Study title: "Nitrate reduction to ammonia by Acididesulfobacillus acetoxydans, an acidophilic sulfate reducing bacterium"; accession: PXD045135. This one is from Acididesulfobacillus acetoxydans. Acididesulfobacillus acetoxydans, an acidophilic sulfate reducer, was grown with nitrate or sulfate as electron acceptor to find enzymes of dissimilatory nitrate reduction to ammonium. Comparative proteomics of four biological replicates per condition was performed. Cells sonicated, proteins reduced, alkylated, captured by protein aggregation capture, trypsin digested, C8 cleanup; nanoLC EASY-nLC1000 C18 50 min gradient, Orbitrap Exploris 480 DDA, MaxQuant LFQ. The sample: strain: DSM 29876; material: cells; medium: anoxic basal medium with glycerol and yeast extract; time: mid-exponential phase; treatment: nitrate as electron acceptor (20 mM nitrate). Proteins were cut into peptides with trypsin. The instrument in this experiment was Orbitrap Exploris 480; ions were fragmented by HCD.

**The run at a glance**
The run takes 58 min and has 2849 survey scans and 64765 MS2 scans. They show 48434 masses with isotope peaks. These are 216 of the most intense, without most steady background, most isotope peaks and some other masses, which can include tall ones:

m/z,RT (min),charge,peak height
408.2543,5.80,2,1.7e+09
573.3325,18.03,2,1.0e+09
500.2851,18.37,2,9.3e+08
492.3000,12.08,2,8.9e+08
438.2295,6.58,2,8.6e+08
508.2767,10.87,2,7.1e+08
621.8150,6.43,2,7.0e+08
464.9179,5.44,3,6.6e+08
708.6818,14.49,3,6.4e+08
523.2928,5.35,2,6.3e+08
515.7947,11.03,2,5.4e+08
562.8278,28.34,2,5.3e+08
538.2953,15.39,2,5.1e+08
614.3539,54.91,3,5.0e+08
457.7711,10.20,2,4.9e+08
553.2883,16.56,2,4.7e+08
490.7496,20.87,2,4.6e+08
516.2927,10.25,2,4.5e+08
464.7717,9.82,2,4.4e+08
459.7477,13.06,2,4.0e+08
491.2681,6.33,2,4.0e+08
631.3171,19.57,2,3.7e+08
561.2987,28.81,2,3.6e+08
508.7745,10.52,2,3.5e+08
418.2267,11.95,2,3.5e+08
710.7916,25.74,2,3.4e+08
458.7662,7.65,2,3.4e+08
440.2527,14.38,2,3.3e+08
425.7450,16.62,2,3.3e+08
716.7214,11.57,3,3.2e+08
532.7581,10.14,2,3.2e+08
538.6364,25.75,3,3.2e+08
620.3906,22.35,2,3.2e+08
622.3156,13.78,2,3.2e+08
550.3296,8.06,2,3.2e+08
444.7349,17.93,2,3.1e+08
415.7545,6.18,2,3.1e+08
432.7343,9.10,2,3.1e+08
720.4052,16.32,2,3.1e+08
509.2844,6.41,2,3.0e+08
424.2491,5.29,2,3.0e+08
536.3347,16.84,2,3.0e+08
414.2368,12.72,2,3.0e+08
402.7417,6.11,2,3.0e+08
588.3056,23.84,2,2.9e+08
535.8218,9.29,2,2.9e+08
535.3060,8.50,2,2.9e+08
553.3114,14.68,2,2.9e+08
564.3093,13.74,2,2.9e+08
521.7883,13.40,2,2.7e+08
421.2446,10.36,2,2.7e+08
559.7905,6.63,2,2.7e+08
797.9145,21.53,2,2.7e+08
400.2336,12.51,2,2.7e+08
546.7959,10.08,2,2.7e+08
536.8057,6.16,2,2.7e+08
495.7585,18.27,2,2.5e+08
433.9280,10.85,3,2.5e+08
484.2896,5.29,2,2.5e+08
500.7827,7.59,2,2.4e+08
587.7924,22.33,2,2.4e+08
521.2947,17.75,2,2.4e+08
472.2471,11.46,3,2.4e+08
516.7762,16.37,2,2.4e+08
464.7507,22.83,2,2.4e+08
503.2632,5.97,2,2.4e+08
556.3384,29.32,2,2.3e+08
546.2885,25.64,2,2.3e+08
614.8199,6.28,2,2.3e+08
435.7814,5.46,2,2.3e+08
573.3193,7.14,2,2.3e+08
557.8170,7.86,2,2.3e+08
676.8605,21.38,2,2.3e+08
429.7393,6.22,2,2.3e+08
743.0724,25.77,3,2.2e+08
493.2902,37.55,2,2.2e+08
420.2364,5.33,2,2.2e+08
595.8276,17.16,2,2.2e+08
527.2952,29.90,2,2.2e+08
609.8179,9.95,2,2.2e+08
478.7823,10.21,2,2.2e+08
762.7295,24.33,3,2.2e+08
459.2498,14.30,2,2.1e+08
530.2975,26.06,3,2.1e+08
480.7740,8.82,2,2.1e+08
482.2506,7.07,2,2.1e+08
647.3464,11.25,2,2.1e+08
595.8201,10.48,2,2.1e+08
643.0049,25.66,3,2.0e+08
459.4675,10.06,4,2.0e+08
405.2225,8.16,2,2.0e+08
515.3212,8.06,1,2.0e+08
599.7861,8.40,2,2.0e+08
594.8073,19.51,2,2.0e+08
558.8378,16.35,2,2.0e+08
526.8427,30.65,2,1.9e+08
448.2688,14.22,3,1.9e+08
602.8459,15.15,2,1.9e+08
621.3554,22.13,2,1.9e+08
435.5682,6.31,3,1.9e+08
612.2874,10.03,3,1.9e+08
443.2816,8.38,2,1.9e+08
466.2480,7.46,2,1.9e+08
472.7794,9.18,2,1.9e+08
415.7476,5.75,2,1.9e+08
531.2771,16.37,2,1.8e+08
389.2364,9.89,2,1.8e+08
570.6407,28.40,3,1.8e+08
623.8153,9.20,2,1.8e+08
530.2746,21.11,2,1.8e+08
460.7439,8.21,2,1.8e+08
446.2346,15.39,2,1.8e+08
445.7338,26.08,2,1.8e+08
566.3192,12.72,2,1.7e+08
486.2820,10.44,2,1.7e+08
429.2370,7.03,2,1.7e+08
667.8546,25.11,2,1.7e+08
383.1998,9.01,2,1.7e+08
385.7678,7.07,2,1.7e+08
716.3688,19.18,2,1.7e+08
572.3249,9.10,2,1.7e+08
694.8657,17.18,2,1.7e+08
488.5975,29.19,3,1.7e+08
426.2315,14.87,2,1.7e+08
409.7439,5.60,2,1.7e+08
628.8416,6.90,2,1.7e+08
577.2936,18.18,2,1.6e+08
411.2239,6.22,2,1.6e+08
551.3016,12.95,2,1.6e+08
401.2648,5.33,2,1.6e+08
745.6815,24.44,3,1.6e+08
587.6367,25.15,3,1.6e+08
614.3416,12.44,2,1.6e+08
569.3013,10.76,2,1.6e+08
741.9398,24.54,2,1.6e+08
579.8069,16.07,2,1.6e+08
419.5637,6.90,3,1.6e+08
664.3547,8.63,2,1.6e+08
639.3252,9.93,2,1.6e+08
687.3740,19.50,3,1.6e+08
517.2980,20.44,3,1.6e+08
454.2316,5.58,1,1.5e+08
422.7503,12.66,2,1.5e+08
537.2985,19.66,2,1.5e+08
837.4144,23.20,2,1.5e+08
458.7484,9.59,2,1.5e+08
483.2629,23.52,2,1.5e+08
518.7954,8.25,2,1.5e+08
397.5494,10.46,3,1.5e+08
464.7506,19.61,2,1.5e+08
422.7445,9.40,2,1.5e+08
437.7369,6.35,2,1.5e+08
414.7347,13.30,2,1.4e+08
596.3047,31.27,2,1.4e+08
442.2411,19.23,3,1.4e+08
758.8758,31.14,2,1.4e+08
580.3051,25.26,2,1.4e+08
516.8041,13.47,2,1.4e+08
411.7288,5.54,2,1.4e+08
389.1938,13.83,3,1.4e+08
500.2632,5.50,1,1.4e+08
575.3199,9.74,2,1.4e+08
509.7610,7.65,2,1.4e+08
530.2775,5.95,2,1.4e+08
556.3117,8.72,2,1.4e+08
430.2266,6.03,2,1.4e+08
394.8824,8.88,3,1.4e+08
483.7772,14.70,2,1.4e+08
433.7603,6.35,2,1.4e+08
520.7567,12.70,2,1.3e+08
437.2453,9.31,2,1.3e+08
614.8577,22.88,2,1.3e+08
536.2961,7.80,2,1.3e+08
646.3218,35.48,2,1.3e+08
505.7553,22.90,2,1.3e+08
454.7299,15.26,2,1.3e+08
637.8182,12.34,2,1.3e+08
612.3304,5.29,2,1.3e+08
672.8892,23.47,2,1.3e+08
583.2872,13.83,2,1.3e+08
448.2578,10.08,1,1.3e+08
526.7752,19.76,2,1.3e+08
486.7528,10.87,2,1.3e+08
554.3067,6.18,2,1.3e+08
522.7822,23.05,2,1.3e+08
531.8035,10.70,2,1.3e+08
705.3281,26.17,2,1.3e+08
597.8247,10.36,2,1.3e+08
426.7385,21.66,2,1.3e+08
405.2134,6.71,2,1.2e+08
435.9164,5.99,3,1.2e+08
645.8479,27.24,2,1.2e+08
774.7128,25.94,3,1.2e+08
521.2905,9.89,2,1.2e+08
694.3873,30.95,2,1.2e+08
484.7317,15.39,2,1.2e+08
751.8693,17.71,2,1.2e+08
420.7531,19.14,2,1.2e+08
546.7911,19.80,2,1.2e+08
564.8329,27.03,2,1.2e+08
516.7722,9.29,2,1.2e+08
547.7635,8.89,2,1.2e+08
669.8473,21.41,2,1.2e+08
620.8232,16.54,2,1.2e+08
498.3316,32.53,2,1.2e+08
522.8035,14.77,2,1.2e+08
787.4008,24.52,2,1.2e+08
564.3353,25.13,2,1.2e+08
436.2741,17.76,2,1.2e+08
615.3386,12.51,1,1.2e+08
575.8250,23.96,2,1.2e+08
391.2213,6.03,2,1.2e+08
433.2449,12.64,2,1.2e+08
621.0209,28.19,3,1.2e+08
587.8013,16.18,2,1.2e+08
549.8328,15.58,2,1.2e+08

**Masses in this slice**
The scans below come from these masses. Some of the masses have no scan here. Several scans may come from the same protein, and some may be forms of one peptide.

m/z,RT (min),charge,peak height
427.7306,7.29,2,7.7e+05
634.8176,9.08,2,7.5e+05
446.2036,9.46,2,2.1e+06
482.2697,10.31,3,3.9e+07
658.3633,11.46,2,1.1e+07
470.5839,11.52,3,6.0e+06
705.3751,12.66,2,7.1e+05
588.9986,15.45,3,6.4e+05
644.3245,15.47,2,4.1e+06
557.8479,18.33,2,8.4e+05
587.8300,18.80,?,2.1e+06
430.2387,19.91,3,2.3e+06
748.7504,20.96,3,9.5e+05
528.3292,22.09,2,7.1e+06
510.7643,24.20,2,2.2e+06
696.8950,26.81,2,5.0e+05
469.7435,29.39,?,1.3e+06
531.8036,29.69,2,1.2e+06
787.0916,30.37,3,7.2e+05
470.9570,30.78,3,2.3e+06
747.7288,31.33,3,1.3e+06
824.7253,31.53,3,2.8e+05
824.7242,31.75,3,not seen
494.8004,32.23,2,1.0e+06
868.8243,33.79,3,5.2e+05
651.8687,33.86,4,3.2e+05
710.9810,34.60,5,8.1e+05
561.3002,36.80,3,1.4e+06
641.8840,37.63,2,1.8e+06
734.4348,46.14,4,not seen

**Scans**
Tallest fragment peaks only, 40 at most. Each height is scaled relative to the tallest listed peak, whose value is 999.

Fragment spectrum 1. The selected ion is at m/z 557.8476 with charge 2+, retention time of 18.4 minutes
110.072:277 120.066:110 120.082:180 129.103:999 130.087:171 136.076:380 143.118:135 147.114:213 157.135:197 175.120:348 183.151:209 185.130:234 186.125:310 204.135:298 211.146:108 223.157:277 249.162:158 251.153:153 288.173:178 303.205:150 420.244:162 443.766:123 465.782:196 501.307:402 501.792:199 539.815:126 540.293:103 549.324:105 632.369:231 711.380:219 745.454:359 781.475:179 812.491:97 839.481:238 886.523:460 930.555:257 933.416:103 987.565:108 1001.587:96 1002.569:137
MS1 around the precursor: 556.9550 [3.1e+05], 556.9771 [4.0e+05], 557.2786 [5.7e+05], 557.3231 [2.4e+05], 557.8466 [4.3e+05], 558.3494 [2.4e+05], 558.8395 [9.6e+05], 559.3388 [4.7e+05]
Interpretation: LAGKLSELVGK
Estimated probability: 99%
Annotation:
110.072 277 none
120.066 110 none
120.082 180 none
129.103 999 y1-H2O
130.087 171 y1-NH3
136.076 380 none
143.118 135 none
147.114 213 y1
157.135 197 a2
175.120 348 none
183.151 209 none
185.130 234 b2
186.125 310 y2-H2O
204.135 298 y2
211.146 108 none
223.157 277 none
249.162 158 none
251.153 153 none
288.173 178 none
303.205 150 y3
420.244 162 none
443.766 123 none
465.782 196 y9++
501.307 402 y10++
501.792 199 none
539.815 126 none
540.293 103 none
549.324 105 none
632.369 231 y6
711.380 219 none
745.454 359 y7
781.475 179 none
812.491 97 b8
839.481 238 none
886.523 460 none
930.555 257 none
933.416 103 none
987.565 108 none
1001.587 96 none
1002.569 137 none

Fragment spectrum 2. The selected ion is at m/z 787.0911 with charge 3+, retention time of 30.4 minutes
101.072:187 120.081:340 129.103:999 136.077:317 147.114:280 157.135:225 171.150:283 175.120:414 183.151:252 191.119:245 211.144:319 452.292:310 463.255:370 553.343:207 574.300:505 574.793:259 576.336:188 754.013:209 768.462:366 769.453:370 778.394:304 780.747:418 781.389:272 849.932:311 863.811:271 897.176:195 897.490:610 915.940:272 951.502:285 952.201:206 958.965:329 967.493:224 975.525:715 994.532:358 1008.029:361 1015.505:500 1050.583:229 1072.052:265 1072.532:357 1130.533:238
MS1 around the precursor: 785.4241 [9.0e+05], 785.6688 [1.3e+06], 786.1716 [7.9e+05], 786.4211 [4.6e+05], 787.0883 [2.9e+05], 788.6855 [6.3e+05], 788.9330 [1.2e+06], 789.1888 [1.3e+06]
Interpretation: no confident match

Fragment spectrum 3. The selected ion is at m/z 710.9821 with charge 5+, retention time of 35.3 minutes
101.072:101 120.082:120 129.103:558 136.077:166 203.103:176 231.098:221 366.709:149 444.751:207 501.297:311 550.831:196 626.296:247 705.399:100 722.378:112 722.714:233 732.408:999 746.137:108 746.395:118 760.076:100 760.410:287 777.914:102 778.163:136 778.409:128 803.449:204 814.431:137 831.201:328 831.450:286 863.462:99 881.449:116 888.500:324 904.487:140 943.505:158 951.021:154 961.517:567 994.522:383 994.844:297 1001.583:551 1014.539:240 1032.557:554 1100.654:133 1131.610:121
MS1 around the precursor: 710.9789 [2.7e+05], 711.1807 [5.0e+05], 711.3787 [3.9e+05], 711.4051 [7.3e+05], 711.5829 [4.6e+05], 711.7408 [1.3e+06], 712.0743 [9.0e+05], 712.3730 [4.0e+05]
Interpretation: none found

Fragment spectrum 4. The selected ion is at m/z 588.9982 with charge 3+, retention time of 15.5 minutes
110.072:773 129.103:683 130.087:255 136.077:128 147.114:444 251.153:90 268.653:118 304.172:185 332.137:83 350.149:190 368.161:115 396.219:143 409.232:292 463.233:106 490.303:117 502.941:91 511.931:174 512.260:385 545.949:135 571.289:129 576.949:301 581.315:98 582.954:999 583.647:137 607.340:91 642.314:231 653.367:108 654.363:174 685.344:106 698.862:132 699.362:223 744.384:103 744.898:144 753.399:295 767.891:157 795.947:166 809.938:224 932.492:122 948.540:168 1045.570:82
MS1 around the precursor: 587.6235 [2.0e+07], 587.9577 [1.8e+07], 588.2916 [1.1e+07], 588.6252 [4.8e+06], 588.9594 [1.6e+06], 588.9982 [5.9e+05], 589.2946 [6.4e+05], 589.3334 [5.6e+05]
Interpretation: RLEHALLDGREQSLK
Estimated probability: 99%
Annotation:
110.072 773 imm. H
129.103 683 y1-H2O
130.087 255 y1-NH3
136.077 128 none
147.114 444 y1
251.153 90 none
268.653 118 b4++
304.172 185 b5++
332.137 83 none
350.149 190 none
368.161 115 none
396.219 143 none
409.232 292 y7++
463.233 106 none
490.303 117 none
502.941 91 none
511.931 174 none
512.260 385 none
545.949 135 none
571.289 129 none
576.949 301 none
581.315 98 none
582.954 999 none
583.647 137 none
607.340 91 b5
642.314 231 none
653.367 108 none
654.363 174 none
685.344 106 none
698.862 132 none
699.362 223 none
744.384 103 b13-H2O++
744.898 144 b13-NH3++
753.399 295 b13++
767.891 157 none
795.947 166 y14-H2O++
809.938 224 b14++
932.492 122 y8
948.540 168 b8
1045.570 82 y9

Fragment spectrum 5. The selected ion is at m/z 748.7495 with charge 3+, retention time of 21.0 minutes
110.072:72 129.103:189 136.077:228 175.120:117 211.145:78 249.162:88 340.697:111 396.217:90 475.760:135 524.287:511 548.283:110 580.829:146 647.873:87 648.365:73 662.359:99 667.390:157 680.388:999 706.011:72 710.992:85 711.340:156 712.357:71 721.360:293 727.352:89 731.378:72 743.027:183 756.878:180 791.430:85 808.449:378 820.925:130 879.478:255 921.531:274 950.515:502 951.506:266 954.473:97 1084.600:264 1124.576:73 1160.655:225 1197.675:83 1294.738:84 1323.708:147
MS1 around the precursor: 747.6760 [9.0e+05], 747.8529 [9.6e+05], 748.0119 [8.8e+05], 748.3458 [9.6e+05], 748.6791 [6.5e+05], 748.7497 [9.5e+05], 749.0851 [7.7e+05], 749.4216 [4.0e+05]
Interpretation: LARPASAPDAPIYIQPGLTHR
Estimated probability: 90%
Annotation:
110.072 72 imm. H
129.103 189 none
136.077 228 imm. Y
175.120 117 y1
211.145 78 int. PI
249.162 88 none
340.697 111 y6++
396.217 90 y7-NH3++
475.760 135 b10++
524.287 511 b11++
548.283 110 none
580.829 146 b12++
647.873 87 y11++
648.365 73 none
662.359 99 b13++
667.390 157 b7
680.388 999 y6
706.011 72 none
710.992 85 none
711.340 156 none
712.357 71 none
721.360 293 none
727.352 89 none
731.378 72 none
743.027 183 none
756.878 180 none
791.430 85 y7-NH3
808.449 378 y7
820.925 130 none
879.478 255 b9
921.531 274 y8
950.515 502 b10
951.506 266 none
954.473 97 none
1084.600 264 y9
1124.576 73 none
1160.655 225 b12
1197.675 83 y10
1294.738 84 y11
1323.708 147 b13

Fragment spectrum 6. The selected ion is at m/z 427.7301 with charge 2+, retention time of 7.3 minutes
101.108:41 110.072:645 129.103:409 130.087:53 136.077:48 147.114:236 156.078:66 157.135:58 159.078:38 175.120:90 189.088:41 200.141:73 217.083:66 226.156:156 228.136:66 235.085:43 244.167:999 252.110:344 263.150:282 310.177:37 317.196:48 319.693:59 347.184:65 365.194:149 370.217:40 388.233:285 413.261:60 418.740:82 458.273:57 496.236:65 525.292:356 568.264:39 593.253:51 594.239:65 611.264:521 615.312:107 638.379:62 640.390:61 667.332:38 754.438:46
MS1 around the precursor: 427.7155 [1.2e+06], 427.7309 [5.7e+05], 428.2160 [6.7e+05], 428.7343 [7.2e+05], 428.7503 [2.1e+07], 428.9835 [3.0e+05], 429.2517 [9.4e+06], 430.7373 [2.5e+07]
Interpretation: DTIHAAAR
Estimated probability: 99%
Annotation:
101.108 41 none
110.072 645 imm. H
129.103 409 none
130.087 53 none
136.077 48 none
147.114 236 none
156.078 66 none
157.135 58 none
159.078 38 none
175.120 90 y1
189.088 41 a2
200.141 73 none
217.083 66 b2
226.156 156 none
228.136 66 none
235.085 43 none
244.167 999 none
252.110 344 none
263.150 282 y5++
310.177 37 none
317.196 48 y3
319.693 59 y6++
347.184 65 none
365.194 149 none
370.217 40 y7++
388.233 285 y4
413.261 60 none
418.740 82 none
458.273 57 none
496.236 65 none
525.292 356 y5
568.264 39 none
593.253 51 none
594.239 65 none
611.264 521 none
615.312 107 none
638.379 62 y6
640.390 61 none
667.332 38 none
754.438 46 none

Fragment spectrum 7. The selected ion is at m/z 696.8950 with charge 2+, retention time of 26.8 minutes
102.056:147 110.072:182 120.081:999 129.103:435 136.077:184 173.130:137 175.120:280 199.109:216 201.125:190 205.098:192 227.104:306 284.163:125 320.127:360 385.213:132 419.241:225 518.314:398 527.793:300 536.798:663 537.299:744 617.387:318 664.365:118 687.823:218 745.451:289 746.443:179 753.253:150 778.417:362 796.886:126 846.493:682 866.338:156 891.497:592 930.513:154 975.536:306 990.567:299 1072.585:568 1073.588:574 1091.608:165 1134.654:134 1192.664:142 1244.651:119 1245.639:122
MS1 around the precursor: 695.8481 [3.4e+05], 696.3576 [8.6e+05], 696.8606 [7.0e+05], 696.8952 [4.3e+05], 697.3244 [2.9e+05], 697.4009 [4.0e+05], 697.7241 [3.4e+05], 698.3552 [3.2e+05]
Interpretation: LSTTVINSYLGPK
Estimated probability: 99%
Annotation:
102.056 147 none
110.072 182 none
120.081 999 none
129.103 435 y1-H2O
136.077 184 imm. Y
173.130 137 a2
175.120 280 none
199.109 216 none
201.125 190 b2
205.098 192 none
227.104 306 none
284.163 125 b3-H2O
320.127 360 none
385.213 132 b4-H2O
419.241 225 none
518.314 398 none
527.793 300 none
536.798 663 none
537.299 744 y10-H2O++
617.387 318 none
664.365 118 y6
687.823 218 none
745.451 289 none
746.443 179 none
753.253 150 none
778.417 362 y7
796.886 126 none
846.493 682 none
866.338 156 none
891.497 592 y8
930.513 154 none
975.536 306 none
990.567 299 y9
1072.585 568 none
1073.588 574 none
1091.608 165 y10
1134.654 134 none
1192.664 142 y11
1244.651 119 none
1245.639 122 none
Another precursor seems to contribute: FGDPETQVVMLR, 2+, precursor 696.36. Ions: y1 175.12, b2 205.10, b3 320.13, y4 518.31, y5 617.39, y7 846.49, y8 975.54, y9 1072.59

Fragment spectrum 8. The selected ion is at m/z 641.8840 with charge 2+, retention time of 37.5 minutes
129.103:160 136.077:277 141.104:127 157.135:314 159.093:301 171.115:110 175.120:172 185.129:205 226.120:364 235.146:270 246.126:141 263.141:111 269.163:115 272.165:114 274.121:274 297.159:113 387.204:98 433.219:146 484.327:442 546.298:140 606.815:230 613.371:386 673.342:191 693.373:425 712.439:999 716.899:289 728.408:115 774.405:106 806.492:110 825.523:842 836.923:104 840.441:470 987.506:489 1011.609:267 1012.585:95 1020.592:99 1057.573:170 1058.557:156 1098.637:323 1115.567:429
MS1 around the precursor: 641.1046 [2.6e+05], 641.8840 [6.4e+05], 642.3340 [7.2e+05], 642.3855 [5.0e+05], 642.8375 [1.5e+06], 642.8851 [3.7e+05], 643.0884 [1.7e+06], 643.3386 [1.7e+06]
Interpretation: ALSWLVEPVLR
Estimated probability: 99%
Annotation:
129.103 160 none
136.077 277 none
141.104 127 none
157.135 314 a2
159.093 301 imm. W
171.115 110 none
175.120 172 y1
185.129 205 b2
226.120 364 none
235.146 270 none
246.126 141 int. SW-CO
263.141 111 none
269.163 115 none
272.165 114 b3
274.121 274 int. SW
297.159 113 none
387.204 98 int. LSW
433.219 146 none
484.327 442 y4
546.298 140 none
606.815 230 none
613.371 386 y5
673.342 191 none
693.373 425 none
712.439 999 y6
716.899 289 none
728.408 115 none
774.405 106 none
806.492 110 none
825.523 842 y7
836.923 104 none
840.441 470 none
987.506 489 none
1011.609 267 y8
1012.585 95 none
1020.592 99 none
1057.573 170 none
1058.557 156 none
1098.637 323 y9
1115.567 429 none

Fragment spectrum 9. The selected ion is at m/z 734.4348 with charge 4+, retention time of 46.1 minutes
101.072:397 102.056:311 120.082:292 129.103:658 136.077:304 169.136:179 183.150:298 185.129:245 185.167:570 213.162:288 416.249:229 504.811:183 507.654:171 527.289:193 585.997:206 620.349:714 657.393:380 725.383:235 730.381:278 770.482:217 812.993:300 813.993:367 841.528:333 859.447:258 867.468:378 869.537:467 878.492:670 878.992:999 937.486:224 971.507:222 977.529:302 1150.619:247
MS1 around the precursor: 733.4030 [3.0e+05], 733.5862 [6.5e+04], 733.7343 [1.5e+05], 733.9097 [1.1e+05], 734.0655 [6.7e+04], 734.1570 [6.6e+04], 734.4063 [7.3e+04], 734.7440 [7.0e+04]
Interpretation: LVQAKESLEAQLAEIQKTLALLQPTAK
Estimated probability: 90%
Annotation:
101.072 397 imm. Q
102.056 311 imm. E
120.082 292 none
129.103 658 y1-H2O
136.077 304 none
169.136 179 none
183.150 298 none
185.129 245 none
185.167 570 a2
213.162 288 b2
416.249 229 y4
504.811 183 none
507.654 171 none
527.289 193 y5-NH3
585.997 206 none
620.349 714 none
657.393 380 y6
725.383 235 none
730.381 278 none
770.482 217 y7
812.993 300 y15++
813.993 367 none
841.528 333 y8
859.447 258 none
867.468 378 none
869.537 467 y16++
878.492 670 none
878.992 999 none
937.486 224 none
971.507 222 none
977.529 302 none
1150.619 247 none

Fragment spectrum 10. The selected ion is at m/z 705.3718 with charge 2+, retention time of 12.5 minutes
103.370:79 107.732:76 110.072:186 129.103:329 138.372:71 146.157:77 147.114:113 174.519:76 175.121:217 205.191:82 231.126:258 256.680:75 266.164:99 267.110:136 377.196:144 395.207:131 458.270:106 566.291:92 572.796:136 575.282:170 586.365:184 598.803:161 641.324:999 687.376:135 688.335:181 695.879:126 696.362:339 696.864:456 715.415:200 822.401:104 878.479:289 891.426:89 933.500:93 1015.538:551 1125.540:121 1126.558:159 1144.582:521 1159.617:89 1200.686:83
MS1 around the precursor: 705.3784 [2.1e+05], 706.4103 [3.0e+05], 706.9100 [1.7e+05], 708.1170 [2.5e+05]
Interpretation: KHEHYEKPSVR
Estimated probability: 99%
Annotation:
103.370 79 none
107.732 76 none
110.072 186 imm. H
129.103 329 none
138.372 71 none
146.157 77 none
147.114 113 none
174.519 76 none
175.121 217 y1
205.191 82 none
231.126 258 none
256.680 75 none
266.164 99 b2
267.110 136 int. HE
377.196 144 b3-H2O
395.207 131 b3
458.270 106 y4
566.291 92 none
572.796 136 y9++
575.282 170 none
586.365 184 y5
598.803 161 none
641.324 999 y10++
687.376 135 none
688.335 181 none
695.879 126 none
696.362 339 precursor-H2O++
696.864 456 precursor-NH3++
715.415 200 y6
822.401 104 none
878.479 289 y7
891.426 89 none
933.500 93 none
1015.538 551 y8
1125.540 121 none
1126.558 159 y9-H2O
1144.582 521 y9
1159.617 89 none
1200.686 83 none

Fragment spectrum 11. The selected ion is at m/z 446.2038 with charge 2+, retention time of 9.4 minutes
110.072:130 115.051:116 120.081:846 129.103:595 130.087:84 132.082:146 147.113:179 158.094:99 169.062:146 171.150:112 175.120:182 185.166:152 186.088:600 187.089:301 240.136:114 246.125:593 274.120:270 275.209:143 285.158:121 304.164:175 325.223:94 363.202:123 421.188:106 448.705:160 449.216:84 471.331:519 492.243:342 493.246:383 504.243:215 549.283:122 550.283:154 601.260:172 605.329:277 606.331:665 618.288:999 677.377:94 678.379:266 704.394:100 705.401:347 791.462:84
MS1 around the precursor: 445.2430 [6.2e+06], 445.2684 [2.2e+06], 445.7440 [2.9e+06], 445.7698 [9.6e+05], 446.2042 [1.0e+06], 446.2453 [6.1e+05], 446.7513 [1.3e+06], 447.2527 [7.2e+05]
Interpretation: SWNAEER
Estimated probability: 98%
Annotation:
110.072 130 none
115.051 116 none
120.081 846 none
129.103 595 none
130.087 84 none
132.082 146 none
147.113 179 none
158.094 99 y1-NH3
169.062 146 none
171.150 112 none
175.120 182 y1
185.166 152 none
186.088 600 none
187.089 301 none
240.136 114 none
246.125 593 a2
274.120 270 b2
275.209 143 none
285.158 121 none
304.164 175 y2
325.223 94 none
363.202 123 none
421.188 106 none
448.705 160 none
449.216 84 none
471.331 519 none
492.243 342 none
493.246 383 none
504.243 215 y4
549.283 122 none
550.283 154 none
601.260 172 y5-NH3
605.329 277 none
606.331 665 none
618.288 999 y5
677.377 94 none
678.379 266 none
704.394 100 none
705.401 347 none
791.462 84 none

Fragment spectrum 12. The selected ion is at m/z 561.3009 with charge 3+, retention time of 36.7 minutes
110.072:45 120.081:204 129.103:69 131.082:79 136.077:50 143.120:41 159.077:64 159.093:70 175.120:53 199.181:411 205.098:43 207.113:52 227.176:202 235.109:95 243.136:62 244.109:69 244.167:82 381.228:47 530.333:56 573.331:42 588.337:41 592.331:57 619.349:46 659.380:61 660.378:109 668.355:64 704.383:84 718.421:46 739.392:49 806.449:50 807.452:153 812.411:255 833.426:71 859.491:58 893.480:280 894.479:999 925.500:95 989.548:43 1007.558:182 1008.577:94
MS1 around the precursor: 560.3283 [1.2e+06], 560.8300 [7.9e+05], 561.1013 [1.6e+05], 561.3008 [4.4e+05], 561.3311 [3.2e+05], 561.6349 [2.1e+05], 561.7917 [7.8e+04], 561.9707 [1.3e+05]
Interpretation: GTGWLEILGSGMVHPK
Estimated probability: 90%
Annotation:
110.072 45 imm. H
120.081 204 none
129.103 69 y1-H2O
131.082 79 a2
136.077 50 none
143.120 41 none
159.077 64 b2
159.093 70 imm. W
175.120 53 none
199.181 411 none
205.098 43 none
207.113 52 none
227.176 202 none
235.109 95 none
243.136 62 none
244.109 69 none
244.167 82 y2
381.228 47 y3
530.333 56 none
573.331 42 none
588.337 41 none
592.331 57 none
619.349 46 none
659.380 61 none
660.378 109 none
668.355 64 y6
704.383 84 none
718.421 46 none
739.392 49 b7-H2O
806.449 50 none
807.452 153 none
812.411 255 y8
833.426 71 none
859.491 58 none
893.480 280 none
894.479 999 none
925.500 95 y9
989.548 43 none
1007.558 182 none
1008.577 94 none
Another precursor seems to contribute: ILSFEEILR, 2+, precursor 560.33. Ions: y1 175.12, b2 227.18, y4 530.33, y5 659.38, y6 806.45, y7 893.48

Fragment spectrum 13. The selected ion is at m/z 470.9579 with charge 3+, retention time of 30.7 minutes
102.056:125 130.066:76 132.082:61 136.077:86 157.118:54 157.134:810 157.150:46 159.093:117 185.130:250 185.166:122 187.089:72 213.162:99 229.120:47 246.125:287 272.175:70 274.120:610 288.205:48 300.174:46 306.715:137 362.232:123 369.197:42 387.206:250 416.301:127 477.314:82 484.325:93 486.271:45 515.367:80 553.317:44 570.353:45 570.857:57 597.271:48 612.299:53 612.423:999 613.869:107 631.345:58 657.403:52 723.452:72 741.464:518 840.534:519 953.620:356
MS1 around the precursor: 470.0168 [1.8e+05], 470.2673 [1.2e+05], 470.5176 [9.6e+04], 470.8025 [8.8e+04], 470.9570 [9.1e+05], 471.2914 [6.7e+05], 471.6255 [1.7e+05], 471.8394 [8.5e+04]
Compared with scan 8, this peptide measures about 128.10 Da heavier. The peaks in common include that scan's b2. Moved by the same mass: that scan's y4 to 612.42 (y5 here), y5 to 741.46 (y6 here), y6 to 840.53 (y7 here), y7 to 953.62 (y8 here).
Interpretation: ALSWLVEPVLRK
Estimated probability: 99%
Annotation:
102.056 125 imm. E
130.066 76 none
132.082 61 none
136.077 86 none
157.118 54 none
157.134 810 a2
157.150 46 none
159.093 117 imm. W
185.130 250 b2
185.166 122 int. LV-CO
187.089 72 none
213.162 99 int. LV
229.120 47 int. VE
246.125 287 int. SW-CO
272.175 70 int. WL-CO
274.120 610 int. SW
288.205 48 none
300.174 46 int. WL
306.715 137 y5++
362.232 123 y6-H2O++
369.197 42 int. LSW-H2O
387.206 250 int. LSW
416.301 127 y3
477.314 82 y8++
484.325 93 none
486.271 45 int. SWLV
515.367 80 y4
553.317 44 b5-H2O
570.353 45 y9++
570.857 57 y9++ M+1
597.271 48 none
612.299 53 none
612.423 999 y5
613.869 107 y10++
631.345 58 none
657.403 52 none
723.452 72 y6-H2O
741.464 518 y6
840.534 519 y7
953.620 356 y8

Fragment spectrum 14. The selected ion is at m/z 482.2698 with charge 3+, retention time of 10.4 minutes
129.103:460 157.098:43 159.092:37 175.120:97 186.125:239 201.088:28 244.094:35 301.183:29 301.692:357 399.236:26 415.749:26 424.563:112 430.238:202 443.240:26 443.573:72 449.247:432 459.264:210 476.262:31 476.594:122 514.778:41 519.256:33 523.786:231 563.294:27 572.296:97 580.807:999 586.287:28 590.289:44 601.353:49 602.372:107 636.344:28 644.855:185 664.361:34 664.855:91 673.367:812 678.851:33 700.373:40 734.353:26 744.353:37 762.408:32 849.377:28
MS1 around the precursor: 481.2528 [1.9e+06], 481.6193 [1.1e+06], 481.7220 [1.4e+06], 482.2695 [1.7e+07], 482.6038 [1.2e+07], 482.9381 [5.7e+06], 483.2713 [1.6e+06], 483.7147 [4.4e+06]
Interpretation: VGKNESLDSALRR
Estimated probability: 99%
Annotation:
129.103 460 a2
157.098 43 b2
159.092 37 none
175.120 97 y1
186.125 239 int. GK
201.088 28 none
244.094 35 int. NE
301.183 29 none
301.692 357 y5++
399.236 26 b4
415.749 26 y7++
424.563 112 none
430.238 202 y11+++
443.240 26 none
443.573 72 none
449.247 432 y12+++
459.264 210 y8++
476.262 31 precursor-H2O+++
476.594 122 precursor-NH3+++
514.778 41 y9-H2O++
519.256 33 none
523.786 231 y9++
563.294 27 none
572.296 97 y10-NH3++
580.807 999 y10++
586.287 28 none
590.289 44 none
601.353 49 none
602.372 107 y5
636.344 28 y11-NH3++
644.855 185 y11++
664.361 34 y12-H2O++
664.855 91 y12-NH3++
673.367 812 y12++
678.851 33 none
700.373 40 y6-NH3
734.353 26 none
744.353 37 none
762.408 32 none
849.377 28 none

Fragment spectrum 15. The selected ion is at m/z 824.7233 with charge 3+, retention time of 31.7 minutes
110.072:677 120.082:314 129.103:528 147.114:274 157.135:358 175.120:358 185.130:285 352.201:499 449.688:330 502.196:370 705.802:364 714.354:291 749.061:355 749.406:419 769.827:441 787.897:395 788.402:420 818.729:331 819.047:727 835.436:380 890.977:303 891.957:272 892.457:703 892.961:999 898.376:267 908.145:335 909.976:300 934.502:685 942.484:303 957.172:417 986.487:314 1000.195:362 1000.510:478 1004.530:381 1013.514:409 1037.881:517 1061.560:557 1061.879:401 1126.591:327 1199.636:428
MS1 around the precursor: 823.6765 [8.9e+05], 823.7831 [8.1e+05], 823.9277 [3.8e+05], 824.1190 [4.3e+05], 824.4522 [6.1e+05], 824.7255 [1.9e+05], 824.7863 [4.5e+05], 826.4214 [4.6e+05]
Interpretation: RDDDATHSPMFHQVEGLFVDR
Estimated probability: 90%
Annotation:
110.072 677 imm. H
120.082 314 imm. F
129.103 528 none
147.114 274 none
157.135 358 none
175.120 358 y1
185.130 285 none
352.201 499 none
449.688 330 b8++
502.196 370 b4
705.802 364 b12++
714.354 291 none
749.061 355 none
749.406 419 none
769.827 441 b13++
787.897 395 y13++
788.402 420 y13++ M+1
818.729 331 precursor-H2O+++
819.047 727 precursor-NH3+++
835.436 380 y7
890.977 303 none
891.957 272 none
892.457 703 none
892.961 999 none
898.376 267 b8
908.145 335 none
909.976 300 none
934.502 685 y8
942.484 303 none
957.172 417 none
986.487 314 none
1000.195 362 none
1000.510 478 none
1004.530 381 none
1013.514 409 none
1037.881 517 none
1061.560 557 none
1061.879 401 none
1126.591 327 none
1199.636 428 y10

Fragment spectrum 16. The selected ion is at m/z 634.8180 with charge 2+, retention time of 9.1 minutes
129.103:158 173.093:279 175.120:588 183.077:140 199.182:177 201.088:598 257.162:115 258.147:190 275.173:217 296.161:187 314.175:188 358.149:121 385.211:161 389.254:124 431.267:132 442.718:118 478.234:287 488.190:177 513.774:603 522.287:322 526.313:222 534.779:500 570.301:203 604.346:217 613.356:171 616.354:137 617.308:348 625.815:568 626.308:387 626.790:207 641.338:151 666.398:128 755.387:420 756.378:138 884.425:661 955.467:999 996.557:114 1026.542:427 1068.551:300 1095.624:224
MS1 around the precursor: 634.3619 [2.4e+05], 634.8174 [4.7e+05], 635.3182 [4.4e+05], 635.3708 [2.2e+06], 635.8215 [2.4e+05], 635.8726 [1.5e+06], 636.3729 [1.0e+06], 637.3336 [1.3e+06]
Interpretation: EALAENDHTLR
Estimated probability: 99%
Annotation:
129.103 158 none
173.093 279 a2
175.120 588 y1
183.077 140 b2-H2O
199.182 177 none
201.088 598 b2
257.162 115 none
258.147 190 none
275.173 217 none
296.161 187 b3-H2O
314.175 188 b3
358.149 121 none
385.211 161 b4
389.254 124 y3
431.267 132 none
442.718 118 y7++
478.234 287 y8++
488.190 177 none
513.774 603 none
522.287 322 none
526.313 222 y4
534.779 500 y9++
570.301 203 y10++
604.346 217 none
613.356 171 none
616.354 137 none
617.308 348 none
625.815 568 precursor-H2O++
626.308 387 precursor-NH3++
626.790 207 none
641.338 151 y5
666.398 128 none
755.387 420 y6
756.378 138 none
884.425 661 y7
955.467 999 y8
996.557 114 none
1026.542 427 none
1068.551 300 y9
1095.624 224 none
Another precursor seems to contribute: ILPARDTTGAVR, 2+, precursor 635.37. Ions: y6 604.35, b6 666.40, b10 996.56, b11 1095.62

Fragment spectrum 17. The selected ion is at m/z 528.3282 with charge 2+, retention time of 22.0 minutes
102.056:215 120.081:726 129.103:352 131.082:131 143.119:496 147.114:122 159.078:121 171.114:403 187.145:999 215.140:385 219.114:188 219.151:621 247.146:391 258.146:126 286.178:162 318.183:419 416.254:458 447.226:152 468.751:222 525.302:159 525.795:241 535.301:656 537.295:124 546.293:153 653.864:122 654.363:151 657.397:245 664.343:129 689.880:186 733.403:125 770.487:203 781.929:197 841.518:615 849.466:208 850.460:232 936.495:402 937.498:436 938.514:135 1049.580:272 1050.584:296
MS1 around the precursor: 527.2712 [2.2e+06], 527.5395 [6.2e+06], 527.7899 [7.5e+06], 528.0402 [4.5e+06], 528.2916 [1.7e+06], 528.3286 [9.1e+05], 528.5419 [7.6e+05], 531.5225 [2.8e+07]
Compared with scan 9, the neutral mass is about 1879.07 Da lighter. The peaks in common include scan 9's y4, y6, y7 and y8.
Interpretation: TLALLQPTAK
Estimated probability: 99%
Annotation:
102.056 215 none
120.081 726 none
129.103 352 y1-H2O
131.082 131 none
143.119 496 none
147.114 122 y1
159.078 121 none
171.114 403 none
187.145 999 a2
215.140 385 b2
219.114 188 none
219.151 621 none
247.146 391 none
258.146 126 none
286.178 162 b3
318.183 419 none
416.254 458 y4
447.226 152 none
468.751 222 none
525.302 159 none
525.795 241 none
535.301 656 none
537.295 124 none
546.293 153 none
653.864 122 none
654.363 151 none
657.397 245 y6
664.343 129 none
689.880 186 none
733.403 125 none
770.487 203 y7
781.929 197 none
841.518 615 y8
849.466 208 none
850.460 232 none
936.495 402 none
937.498 436 none
938.514 135 none
1049.580 272 none
1050.584 296 none
Another precursor seems to contribute: VFAVEPSASAVLSGKEPGPHK, 4+, precursor 527.54. Ions: b2 247.15, b3 318.18, y5 535.30, b5 546.29, y6 664.34, y8 849.47, y9 936.50, y10 1049.58

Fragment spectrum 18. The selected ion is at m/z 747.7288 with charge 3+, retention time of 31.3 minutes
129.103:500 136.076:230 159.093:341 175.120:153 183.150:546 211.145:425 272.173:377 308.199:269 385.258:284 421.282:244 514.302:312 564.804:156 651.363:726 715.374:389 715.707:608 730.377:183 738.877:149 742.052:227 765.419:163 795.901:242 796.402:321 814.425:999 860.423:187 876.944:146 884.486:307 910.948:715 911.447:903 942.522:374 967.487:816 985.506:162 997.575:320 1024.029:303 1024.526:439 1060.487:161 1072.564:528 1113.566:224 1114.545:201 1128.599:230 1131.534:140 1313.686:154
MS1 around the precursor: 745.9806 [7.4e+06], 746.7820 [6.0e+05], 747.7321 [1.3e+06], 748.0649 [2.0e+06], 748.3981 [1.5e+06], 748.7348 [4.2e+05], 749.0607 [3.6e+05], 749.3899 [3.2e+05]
Interpretation: RLEAETLALLANTDSPEEIR
Estimated probability: 90%
Annotation:
129.103 500 none
136.076 230 none
159.093 341 none
175.120 153 y1
183.150 546 none
211.145 425 none
272.173 377 none
308.199 269 none
385.258 284 none
421.282 244 none
514.302 312 none
564.804 156 none
651.363 726 none
715.374 389 none
715.707 608 none
730.377 183 y6
738.877 149 none
742.052 227 precursor-NH3+++
765.419 163 none
795.901 242 none
796.402 321 none
814.425 999 none
860.423 187 none
876.944 146 none
884.486 307 b8
910.948 715 none
911.447 903 none
942.522 374 none
967.487 816 none
985.506 162 none
997.575 320 b9
1024.029 303 none
1024.526 439 none
1060.487 161 y9
1072.564 528 none
1113.566 224 none
1114.545 201 none
1128.599 230 none
1131.534 140 y10
1313.686 154 none

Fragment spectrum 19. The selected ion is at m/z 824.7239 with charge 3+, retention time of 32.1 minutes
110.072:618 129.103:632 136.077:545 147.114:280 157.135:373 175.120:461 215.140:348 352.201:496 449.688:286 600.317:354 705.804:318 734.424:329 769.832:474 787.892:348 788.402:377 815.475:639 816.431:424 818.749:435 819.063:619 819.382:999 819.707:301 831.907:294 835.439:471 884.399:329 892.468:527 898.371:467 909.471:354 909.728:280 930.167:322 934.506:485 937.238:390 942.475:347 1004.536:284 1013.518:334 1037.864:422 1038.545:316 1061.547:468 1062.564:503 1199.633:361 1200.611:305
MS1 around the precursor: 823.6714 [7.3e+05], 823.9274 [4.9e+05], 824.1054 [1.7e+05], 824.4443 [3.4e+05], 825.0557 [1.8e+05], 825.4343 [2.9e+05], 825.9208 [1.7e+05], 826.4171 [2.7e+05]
Same precursor as scan 15 and at about the same time. The peaks in common include scan 15's b8++, b12++, b13++, y1, y7, y8, y10 and y13++.
Interpretation: RDDDATHSPMFHQVEGLFVDR
Estimated probability: 90%
Annotation:
110.072 618 imm. H
129.103 632 none
136.077 545 none
147.114 280 none
157.135 373 none
175.120 461 y1
215.140 348 none
352.201 496 none
449.688 286 b8++
600.317 354 y10++
705.804 318 b12++
734.424 329 none
769.832 474 b13++
787.892 348 y13++
788.402 377 none
815.475 639 none
816.431 424 none
818.749 435 none
819.063 619 none
819.382 999 none
819.707 301 none
831.907 294 none
835.439 471 y7
884.399 329 none
892.468 527 none
898.371 467 b8
909.471 354 none
909.728 280 none
930.167 322 none
934.506 485 y8
937.238 390 none
942.475 347 none
1004.536 284 none
1013.518 334 none
1037.864 422 none
1038.545 316 none
1061.547 468 none
1062.564 503 y9
1199.633 361 y10
1200.611 305 none

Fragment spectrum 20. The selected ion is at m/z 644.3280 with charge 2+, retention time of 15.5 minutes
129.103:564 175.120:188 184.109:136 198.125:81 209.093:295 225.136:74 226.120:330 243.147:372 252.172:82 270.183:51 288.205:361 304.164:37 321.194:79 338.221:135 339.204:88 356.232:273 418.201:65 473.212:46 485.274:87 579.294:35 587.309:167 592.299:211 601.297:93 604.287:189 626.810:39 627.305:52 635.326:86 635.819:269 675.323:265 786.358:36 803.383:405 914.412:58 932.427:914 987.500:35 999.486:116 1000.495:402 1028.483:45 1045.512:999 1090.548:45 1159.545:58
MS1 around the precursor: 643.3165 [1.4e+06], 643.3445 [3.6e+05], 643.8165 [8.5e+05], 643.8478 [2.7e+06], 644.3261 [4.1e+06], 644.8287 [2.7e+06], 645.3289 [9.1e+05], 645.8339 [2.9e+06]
Interpretation: NKLEQAWNER
Estimated probability: 99%
Annotation:
129.103 564 none
175.120 188 y1
184.109 136 none
198.125 81 none
209.093 295 none
225.136 74 b2-H2O
226.120 330 b2-NH3
243.147 372 b2
252.172 82 none
270.183 51 none
288.205 361 none
304.164 37 y2
321.194 79 none
338.221 135 b3-H2O
339.204 88 b3-NH3
356.232 273 b3
418.201 65 none
473.212 46 none
485.274 87 b4
579.294 35 none
587.309 167 y9++
592.299 211 none
601.297 93 none
604.287 189 y4
626.810 39 none
627.305 52 none
635.326 86 precursor-H2O++
635.819 269 precursor-NH3++
675.323 265 y5
786.358 36 y6-NH3
803.383 405 y6
914.412 58 y7-H2O
932.427 914 y7
987.500 35 none
999.486 116 none
1000.495 402 none
1028.483 45 y8-NH3
1045.512 999 y8
1090.548 45 none
1159.545 58 none

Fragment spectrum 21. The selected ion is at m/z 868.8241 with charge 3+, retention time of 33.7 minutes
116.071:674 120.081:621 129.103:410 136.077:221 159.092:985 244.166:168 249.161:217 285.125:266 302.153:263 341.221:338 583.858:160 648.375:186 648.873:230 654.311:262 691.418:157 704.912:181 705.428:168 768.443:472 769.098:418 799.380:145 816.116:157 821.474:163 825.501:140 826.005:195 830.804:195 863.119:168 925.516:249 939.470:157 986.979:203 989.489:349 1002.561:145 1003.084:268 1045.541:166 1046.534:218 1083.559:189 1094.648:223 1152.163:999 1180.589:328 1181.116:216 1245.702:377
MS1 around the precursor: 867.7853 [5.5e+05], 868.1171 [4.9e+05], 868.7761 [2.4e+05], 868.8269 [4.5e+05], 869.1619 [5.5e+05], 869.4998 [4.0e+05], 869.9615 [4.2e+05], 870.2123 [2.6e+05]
Interpretation: SGIIRPTAEKLEILKPQELADWP
Estimated probability: 90%
Annotation:
116.071 674 y1
120.081 621 none
129.103 410 none
136.077 221 none
159.092 985 imm. W
244.166 168 none
249.161 217 none
285.125 266 none
302.153 263 y2
341.221 338 none
583.858 160 b11++
648.375 186 b12++
648.873 230 b12++ M+1
654.311 262 int. PQELAD
691.418 157 none
704.912 181 b13++
705.428 168 none
768.443 472 none
769.098 418 none
799.380 145 none
816.116 157 none
821.474 163 none
825.501 140 b15++
826.005 195 b15++ M+1
830.804 195 none
863.119 168 none
925.516 249 b9
939.470 157 none
986.979 203 none
989.489 349 none
1002.561 145 none
1003.084 268 none
1045.541 166 none
1046.534 218 none
1083.559 189 y9
1094.648 223 b20++
1152.163 999 b21++
1180.589 328 none
1181.116 216 none
1245.702 377 none

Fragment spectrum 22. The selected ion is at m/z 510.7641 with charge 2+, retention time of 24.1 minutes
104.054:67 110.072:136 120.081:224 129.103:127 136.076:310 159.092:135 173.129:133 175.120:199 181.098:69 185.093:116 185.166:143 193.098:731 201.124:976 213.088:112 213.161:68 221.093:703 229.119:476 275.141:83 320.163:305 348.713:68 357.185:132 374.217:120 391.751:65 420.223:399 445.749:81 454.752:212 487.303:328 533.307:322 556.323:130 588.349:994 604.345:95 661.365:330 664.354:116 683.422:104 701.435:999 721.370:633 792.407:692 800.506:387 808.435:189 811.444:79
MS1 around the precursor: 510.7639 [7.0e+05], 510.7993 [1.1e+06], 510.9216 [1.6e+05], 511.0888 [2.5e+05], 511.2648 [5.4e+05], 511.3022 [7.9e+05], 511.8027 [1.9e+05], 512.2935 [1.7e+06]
Interpretation: DLAGMIGTSR
Estimated probability: 99%
Annotation:
104.054 67 imm. M
110.072 136 none
120.081 224 none
129.103 127 none
136.076 310 none
159.092 135 none
173.129 133 none
175.120 199 y1
181.098 69 none
185.093 116 none
185.166 143 none
193.098 731 none
201.124 976 a2
213.088 112 none
213.161 68 none
221.093 703 none
229.119 476 b2
275.141 83 none
320.163 305 none
348.713 68 none
357.185 132 none
374.217 120 none
391.751 65 none
420.223 399 y4
445.749 81 none
454.752 212 none
487.303 328 none
533.307 322 y5
556.323 130 none
588.349 994 none
604.345 95 none
661.365 330 none
664.354 116 y6
683.422 104 none
701.435 999 none
721.370 633 y7
792.407 692 y8
800.506 387 none
808.435 189 none
811.444 79 none
Another precursor seems to contribute: GYVLTLQAR, 2+, precursor 510.80. Ions: b2 221.09, b3 320.16, y3 374.22, y4 487.30, y5 588.35, y6 701.44, y7 800.51

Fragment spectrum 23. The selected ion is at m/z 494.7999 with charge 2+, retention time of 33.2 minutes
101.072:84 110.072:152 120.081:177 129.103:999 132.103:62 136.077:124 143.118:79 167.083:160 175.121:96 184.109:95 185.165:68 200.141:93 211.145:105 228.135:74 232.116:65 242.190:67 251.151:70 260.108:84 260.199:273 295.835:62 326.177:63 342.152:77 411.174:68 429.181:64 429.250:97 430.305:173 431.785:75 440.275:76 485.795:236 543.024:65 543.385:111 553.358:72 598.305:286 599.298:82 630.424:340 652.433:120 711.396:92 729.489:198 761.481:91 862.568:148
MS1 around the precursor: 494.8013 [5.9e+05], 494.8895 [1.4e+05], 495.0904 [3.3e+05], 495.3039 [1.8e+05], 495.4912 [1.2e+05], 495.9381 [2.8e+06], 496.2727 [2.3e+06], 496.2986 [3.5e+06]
Interpretation: QMVSLGLKL
Estimated probability: 99%
Annotation:
101.072 84 a1
110.072 152 none
120.081 177 none
129.103 999 none
132.103 62 y1
136.077 124 none
143.118 79 none
167.083 160 none
175.121 96 none
184.109 95 none
185.165 68 none
200.141 93 none
211.145 105 none
228.135 74 none
232.116 65 a2
242.190 67 y2-H2O
251.151 70 none
260.108 84 b2
260.199 273 y2
295.835 62 none
326.177 63 none
342.152 77 b3-NH3
411.174 68 none
429.181 64 b4-NH3
429.250 97 b8++
430.305 173 y4
431.785 75 none
440.275 76 none
485.795 236 precursor-H2O++
543.024 65 none
543.385 111 y5
553.358 72 none
598.305 286 b6-H2O
599.298 82 b6-NH3
630.424 340 y6
652.433 120 none
711.396 92 b7-H2O
729.489 198 y7
761.481 91 none
862.568 148 none
Another precursor seems to contribute: LVKEGFDIHPEVMIPLVIHKR, 5+, precursor 494.89. Ions: y1 175.12, y3 440.28, y4 553.36, y5 652.43, y7 862.57

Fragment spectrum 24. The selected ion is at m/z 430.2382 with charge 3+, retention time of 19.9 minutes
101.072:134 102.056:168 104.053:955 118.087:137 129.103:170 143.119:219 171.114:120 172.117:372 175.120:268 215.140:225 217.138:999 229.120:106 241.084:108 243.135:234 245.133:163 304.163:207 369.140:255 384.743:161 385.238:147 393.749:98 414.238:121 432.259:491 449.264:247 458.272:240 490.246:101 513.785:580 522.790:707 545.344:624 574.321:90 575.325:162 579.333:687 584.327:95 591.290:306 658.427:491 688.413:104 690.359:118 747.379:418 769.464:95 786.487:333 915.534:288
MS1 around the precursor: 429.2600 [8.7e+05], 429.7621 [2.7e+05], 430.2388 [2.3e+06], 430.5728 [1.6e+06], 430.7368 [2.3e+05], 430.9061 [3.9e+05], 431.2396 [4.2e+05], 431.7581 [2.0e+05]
Interpretation: MLEEQLLKER
Estimated probability: 99%
Annotation:
101.072 134 imm. Q
102.056 168 imm. E
104.053 955 imm. M
118.087 137 none
129.103 170 none
143.119 219 none
171.114 120 none
172.117 372 none
175.120 268 y1
215.140 225 int. LE-CO
217.138 999 a2
229.120 106 none
241.084 108 none
243.135 234 int. LE
245.133 163 b2
304.163 207 y2
369.140 255 none
384.743 161 y6-H2O++
385.238 147 y6-NH3++
393.749 98 y6++
414.238 121 none
432.259 491 y3
449.264 247 y7-H2O++
458.272 240 y7++
490.246 101 none
513.785 580 y8-H2O++
522.790 707 y8++
545.344 624 y4
574.321 90 none
575.325 162 none
579.333 687 y9++
584.327 95 none
591.290 306 none
658.427 491 y5
688.413 104 none
690.359 118 none
747.379 418 none
769.464 95 y6-NH3
786.487 333 y6
915.534 288 y7
Another precursor seems to contribute: LGVTWER, 2+, precursor 430.74. Ions: b2 171.11, y3 490.25, y4 591.29, y5 690.36, y6 747.38

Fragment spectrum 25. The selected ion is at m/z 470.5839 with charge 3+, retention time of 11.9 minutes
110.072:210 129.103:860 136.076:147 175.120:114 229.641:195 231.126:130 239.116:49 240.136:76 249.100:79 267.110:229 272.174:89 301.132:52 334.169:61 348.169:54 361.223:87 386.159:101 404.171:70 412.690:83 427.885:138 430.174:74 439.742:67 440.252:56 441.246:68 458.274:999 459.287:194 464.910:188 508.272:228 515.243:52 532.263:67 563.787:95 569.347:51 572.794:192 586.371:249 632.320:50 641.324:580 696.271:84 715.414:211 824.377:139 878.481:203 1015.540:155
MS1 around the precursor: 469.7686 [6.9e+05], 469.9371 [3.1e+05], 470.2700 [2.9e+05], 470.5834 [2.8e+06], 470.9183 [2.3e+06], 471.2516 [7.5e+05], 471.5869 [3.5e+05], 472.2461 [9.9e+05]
The same neutral mass as scan 10, in a different charge state. Shared peaks include scan 10's y1, y4, y5, y6, y7, y8, y9++ and y10++.
Interpretation: KHEHYEKPSVR
Estimated probability: 99%
Annotation:
110.072 210 imm. H
129.103 860 none
136.076 147 imm. Y
175.120 114 y1
229.641 195 y4++
231.126 130 none
239.116 49 int. HE-CO
240.136 76 none
249.100 79 int. HE-H2O
267.110 229 int. HE
272.174 89 none
301.132 52 int. HY
334.169 61 none
348.169 54 b5++
361.223 87 y3
386.159 101 int. HEH-H2O
404.171 70 int. HEH
412.690 83 b6++
427.885 138 y10+++
430.174 74 int. EHY
439.742 67 y7++
440.252 56 none
441.246 68 y4-NH3
458.274 999 y4
459.287 194 none
464.910 188 precursor-NH3+++
508.272 228 y8++
515.243 52 b4-NH3
532.263 67 b4
563.787 95 y9-H2O++
569.347 51 y5-NH3
572.794 192 y9++
586.371 249 y5
632.320 50 y10-H2O++
641.324 580 y10++
696.271 84 none
715.414 211 y6
824.377 139 b6
878.481 203 y7
1015.540 155 y8

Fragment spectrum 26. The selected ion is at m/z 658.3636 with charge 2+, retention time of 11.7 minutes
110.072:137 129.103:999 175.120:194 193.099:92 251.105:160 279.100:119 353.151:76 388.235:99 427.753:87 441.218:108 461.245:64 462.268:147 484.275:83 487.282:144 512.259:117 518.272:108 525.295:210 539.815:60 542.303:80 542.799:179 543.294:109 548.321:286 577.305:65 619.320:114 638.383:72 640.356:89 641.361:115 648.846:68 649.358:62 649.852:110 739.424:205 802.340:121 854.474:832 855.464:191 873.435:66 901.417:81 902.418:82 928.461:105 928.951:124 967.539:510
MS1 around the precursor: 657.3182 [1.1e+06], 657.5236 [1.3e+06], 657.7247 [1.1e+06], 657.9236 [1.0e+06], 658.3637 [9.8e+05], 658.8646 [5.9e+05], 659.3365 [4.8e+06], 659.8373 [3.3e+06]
Against scan 6, this peptide measures about 461.27 Da heavier. Recurring here: scan 6's y1, y4, y5 and y6.
Interpretation: GYKLDTIHAAAR
Estimated probability: 99%
Annotation:
110.072 137 imm. H
129.103 999 none
175.120 194 y1
193.099 92 a2
251.105 160 none
279.100 119 none
353.151 76 none
388.235 99 y4
427.753 87 none
441.218 108 none
461.245 64 none
462.268 147 b4
484.275 83 y9++
487.282 144 none
512.259 117 none
518.272 108 none
525.295 210 y5
539.815 60 y10-NH3++
542.303 80 none
542.799 179 none
543.294 109 none
548.321 286 y10++
577.305 65 b5
619.320 114 none
638.383 72 y6
640.356 89 none
641.361 115 none
648.846 68 none
649.358 62 precursor-H2O++
649.852 110 precursor-NH3++
739.424 205 y7
802.340 121 none
854.474 832 none
855.464 191 none
873.435 66 none
901.417 81 none
902.418 82 none
928.461 105 none
928.951 124 none
967.539 510 y9

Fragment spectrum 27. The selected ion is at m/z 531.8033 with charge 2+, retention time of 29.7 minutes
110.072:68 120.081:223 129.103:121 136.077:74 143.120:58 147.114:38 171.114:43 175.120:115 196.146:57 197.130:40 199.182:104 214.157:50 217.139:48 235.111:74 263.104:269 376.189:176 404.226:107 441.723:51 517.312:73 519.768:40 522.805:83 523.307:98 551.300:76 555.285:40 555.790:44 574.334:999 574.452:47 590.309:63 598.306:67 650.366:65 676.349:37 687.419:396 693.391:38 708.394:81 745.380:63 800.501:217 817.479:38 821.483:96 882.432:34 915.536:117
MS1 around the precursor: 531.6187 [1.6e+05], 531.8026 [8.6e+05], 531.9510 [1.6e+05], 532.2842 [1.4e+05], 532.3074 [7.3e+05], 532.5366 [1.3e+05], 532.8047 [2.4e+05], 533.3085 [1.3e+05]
Interpretation: FDLIGITQR
Estimated probability: 99%
Annotation:
110.072 68 none
120.081 223 imm. F
129.103 121 none
136.077 74 none
143.120 58 int. IG-CO
147.114 38 none
171.114 43 int. IG
175.120 115 y1
196.146 57 none
197.130 40 none
199.182 104 none
214.157 50 none
217.139 48 none
235.111 74 a2
263.104 269 b2
376.189 176 b3
404.226 107 y3
441.723 51 none
517.312 73 y4
519.768 40 none
522.805 83 none
523.307 98 none
551.300 76 none
555.285 40 none
555.790 44 none
574.334 999 y5
574.452 47 none
590.309 63 none
598.306 67 none
650.366 65 none
676.349 37 none
687.419 396 y6
693.391 38 none
708.394 81 none
745.380 63 none
800.501 217 y7
817.479 38 none
821.483 96 none
882.432 34 none
915.536 117 y8

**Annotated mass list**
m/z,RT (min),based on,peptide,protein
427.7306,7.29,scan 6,DTIHAAAR,NADPH-dependent FMN reductase (A0A8S0W6Y0)
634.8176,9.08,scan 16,EALAENDHTLR,Glycosyltransferase (A0A8S0X7A4)
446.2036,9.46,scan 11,SWNAEER,DnaD-like protein (A0A8S0WPD7)
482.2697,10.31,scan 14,VGKNESLDSALRR,rpsU
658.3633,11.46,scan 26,GYKLDTIHAAAR,NADPH-dependent FMN reductase (A0A8S0W6Y0)
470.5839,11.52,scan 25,KHEHYEKPSVR,rpsU
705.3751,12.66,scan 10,KHEHYEKPSVR,rpsU
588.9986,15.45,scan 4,RLEHALLDGREQSLK,Plasmid pRiA4b ORF-3 protein (A0A8S0VY48)
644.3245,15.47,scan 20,NKLEQAWNER,pheS
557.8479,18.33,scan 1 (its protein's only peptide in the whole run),LAGKLSELVGK,Methyl-accepting chemotaxis protein (MCP) signalling domain (A0A8S0WEG2) (rests on one peptide)
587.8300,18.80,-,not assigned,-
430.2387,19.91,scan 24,MLEEQLLKER,pheS
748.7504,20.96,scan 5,LARPASAPDAPIYIQPGLTHR,RmlC-like jelly roll fold (A0A8S0XBB3)
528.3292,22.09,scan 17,TLALLQPTAK,DUF5320 domain-containing protein (A0A8S0WNX9)
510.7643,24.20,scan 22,DLAGMIGTSR,RmlC-like jelly roll fold (A0A8S0XBB3)
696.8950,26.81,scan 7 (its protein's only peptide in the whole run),LSTTVINSYLGPK,Hydantoin utilization protein A (A0A8S0WFB8) (rests on one peptide)
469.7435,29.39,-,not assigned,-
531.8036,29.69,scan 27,FDLIGITQR,NADPH-dependent FMN reductase (A0A8S0W6Y0)
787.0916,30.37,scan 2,not assigned,-
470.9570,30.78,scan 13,ALSWLVEPVLRK,"Xanthine and CO dehydrogenases maturation factor, XdhC/CoxF (A0A8S0Y391)"
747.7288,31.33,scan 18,RLEAETLALLANTDSPEEIR,pheS
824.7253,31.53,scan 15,RDDDATHSPMFHQVEGLFVDR,pheS
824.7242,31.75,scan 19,RDDDATHSPMFHQVEGLFVDR,pheS
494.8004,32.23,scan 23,QMVSLGLKL,NADPH-dependent FMN reductase (A0A8S0W6Y0)
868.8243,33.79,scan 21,SGIIRPTAEKLEILKPQELADWP,RmlC-like jelly roll fold (A0A8S0XBB3)
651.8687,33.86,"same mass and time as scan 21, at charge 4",SGIIRPTAEKLEILKPQELADWP,RmlC-like jelly roll fold (A0A8S0XBB3)
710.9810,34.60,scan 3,not assigned,-
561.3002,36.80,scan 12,GTGWLEILGSGMVHPK,pheS
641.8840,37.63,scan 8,ALSWLVEPVLR,"Xanthine and CO dehydrogenases maturation factor, XdhC/CoxF (A0A8S0Y391)"
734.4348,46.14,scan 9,LVQAKESLEAQLAEIQKTLALLQPTAK,DUF5320 domain-containing protein (A0A8S0WNX9)

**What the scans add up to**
- Scans 5, 21 and 22: 3 peptides of RmlC-like jelly roll fold (DEACI_1333, A0A8S0XBB3). These scans cover residues 159-189 and 202-224 of its 224 residues.
- Scans 6, 23, 26 and 27: 4 peptides of NADPH-dependent FMN reductase (DEACI_0881, A0A8S0W6Y0). These scans cover residues 154-162 and 165-185 of its 185 residues.
- Scans 8 and 13: 2 peptides of Xanthine and CO dehydrogenases maturation factor, XdhC/CoxF (DEACI_2474, A0A8S0Y391). These scans cover residues 178-189 of its 351 residues.
- Scans 9 and 17: 2 peptides of DUF5320 domain-containing protein (DEACI_1465, A0A8S0WNX9). These scans cover residues 56-82 of its 93 residues.
- Scans 10, 14 and 25: 2 peptides of Small ribosomal subunit protein bS21 (rpsU, A0A8S0W5U5). These scans cover residues 6-18 and 34-44 of its 58 residues.
- Scans 12, 15, 18, 19, 20 and 24: 5 peptides of Phenylalanine--tRNA ligase alpha subunit (pheS, A0A8S0WVZ3). These scans cover residues 10-29, 69-78, 81-90, 202-222 and 280-295 of its 343 residues.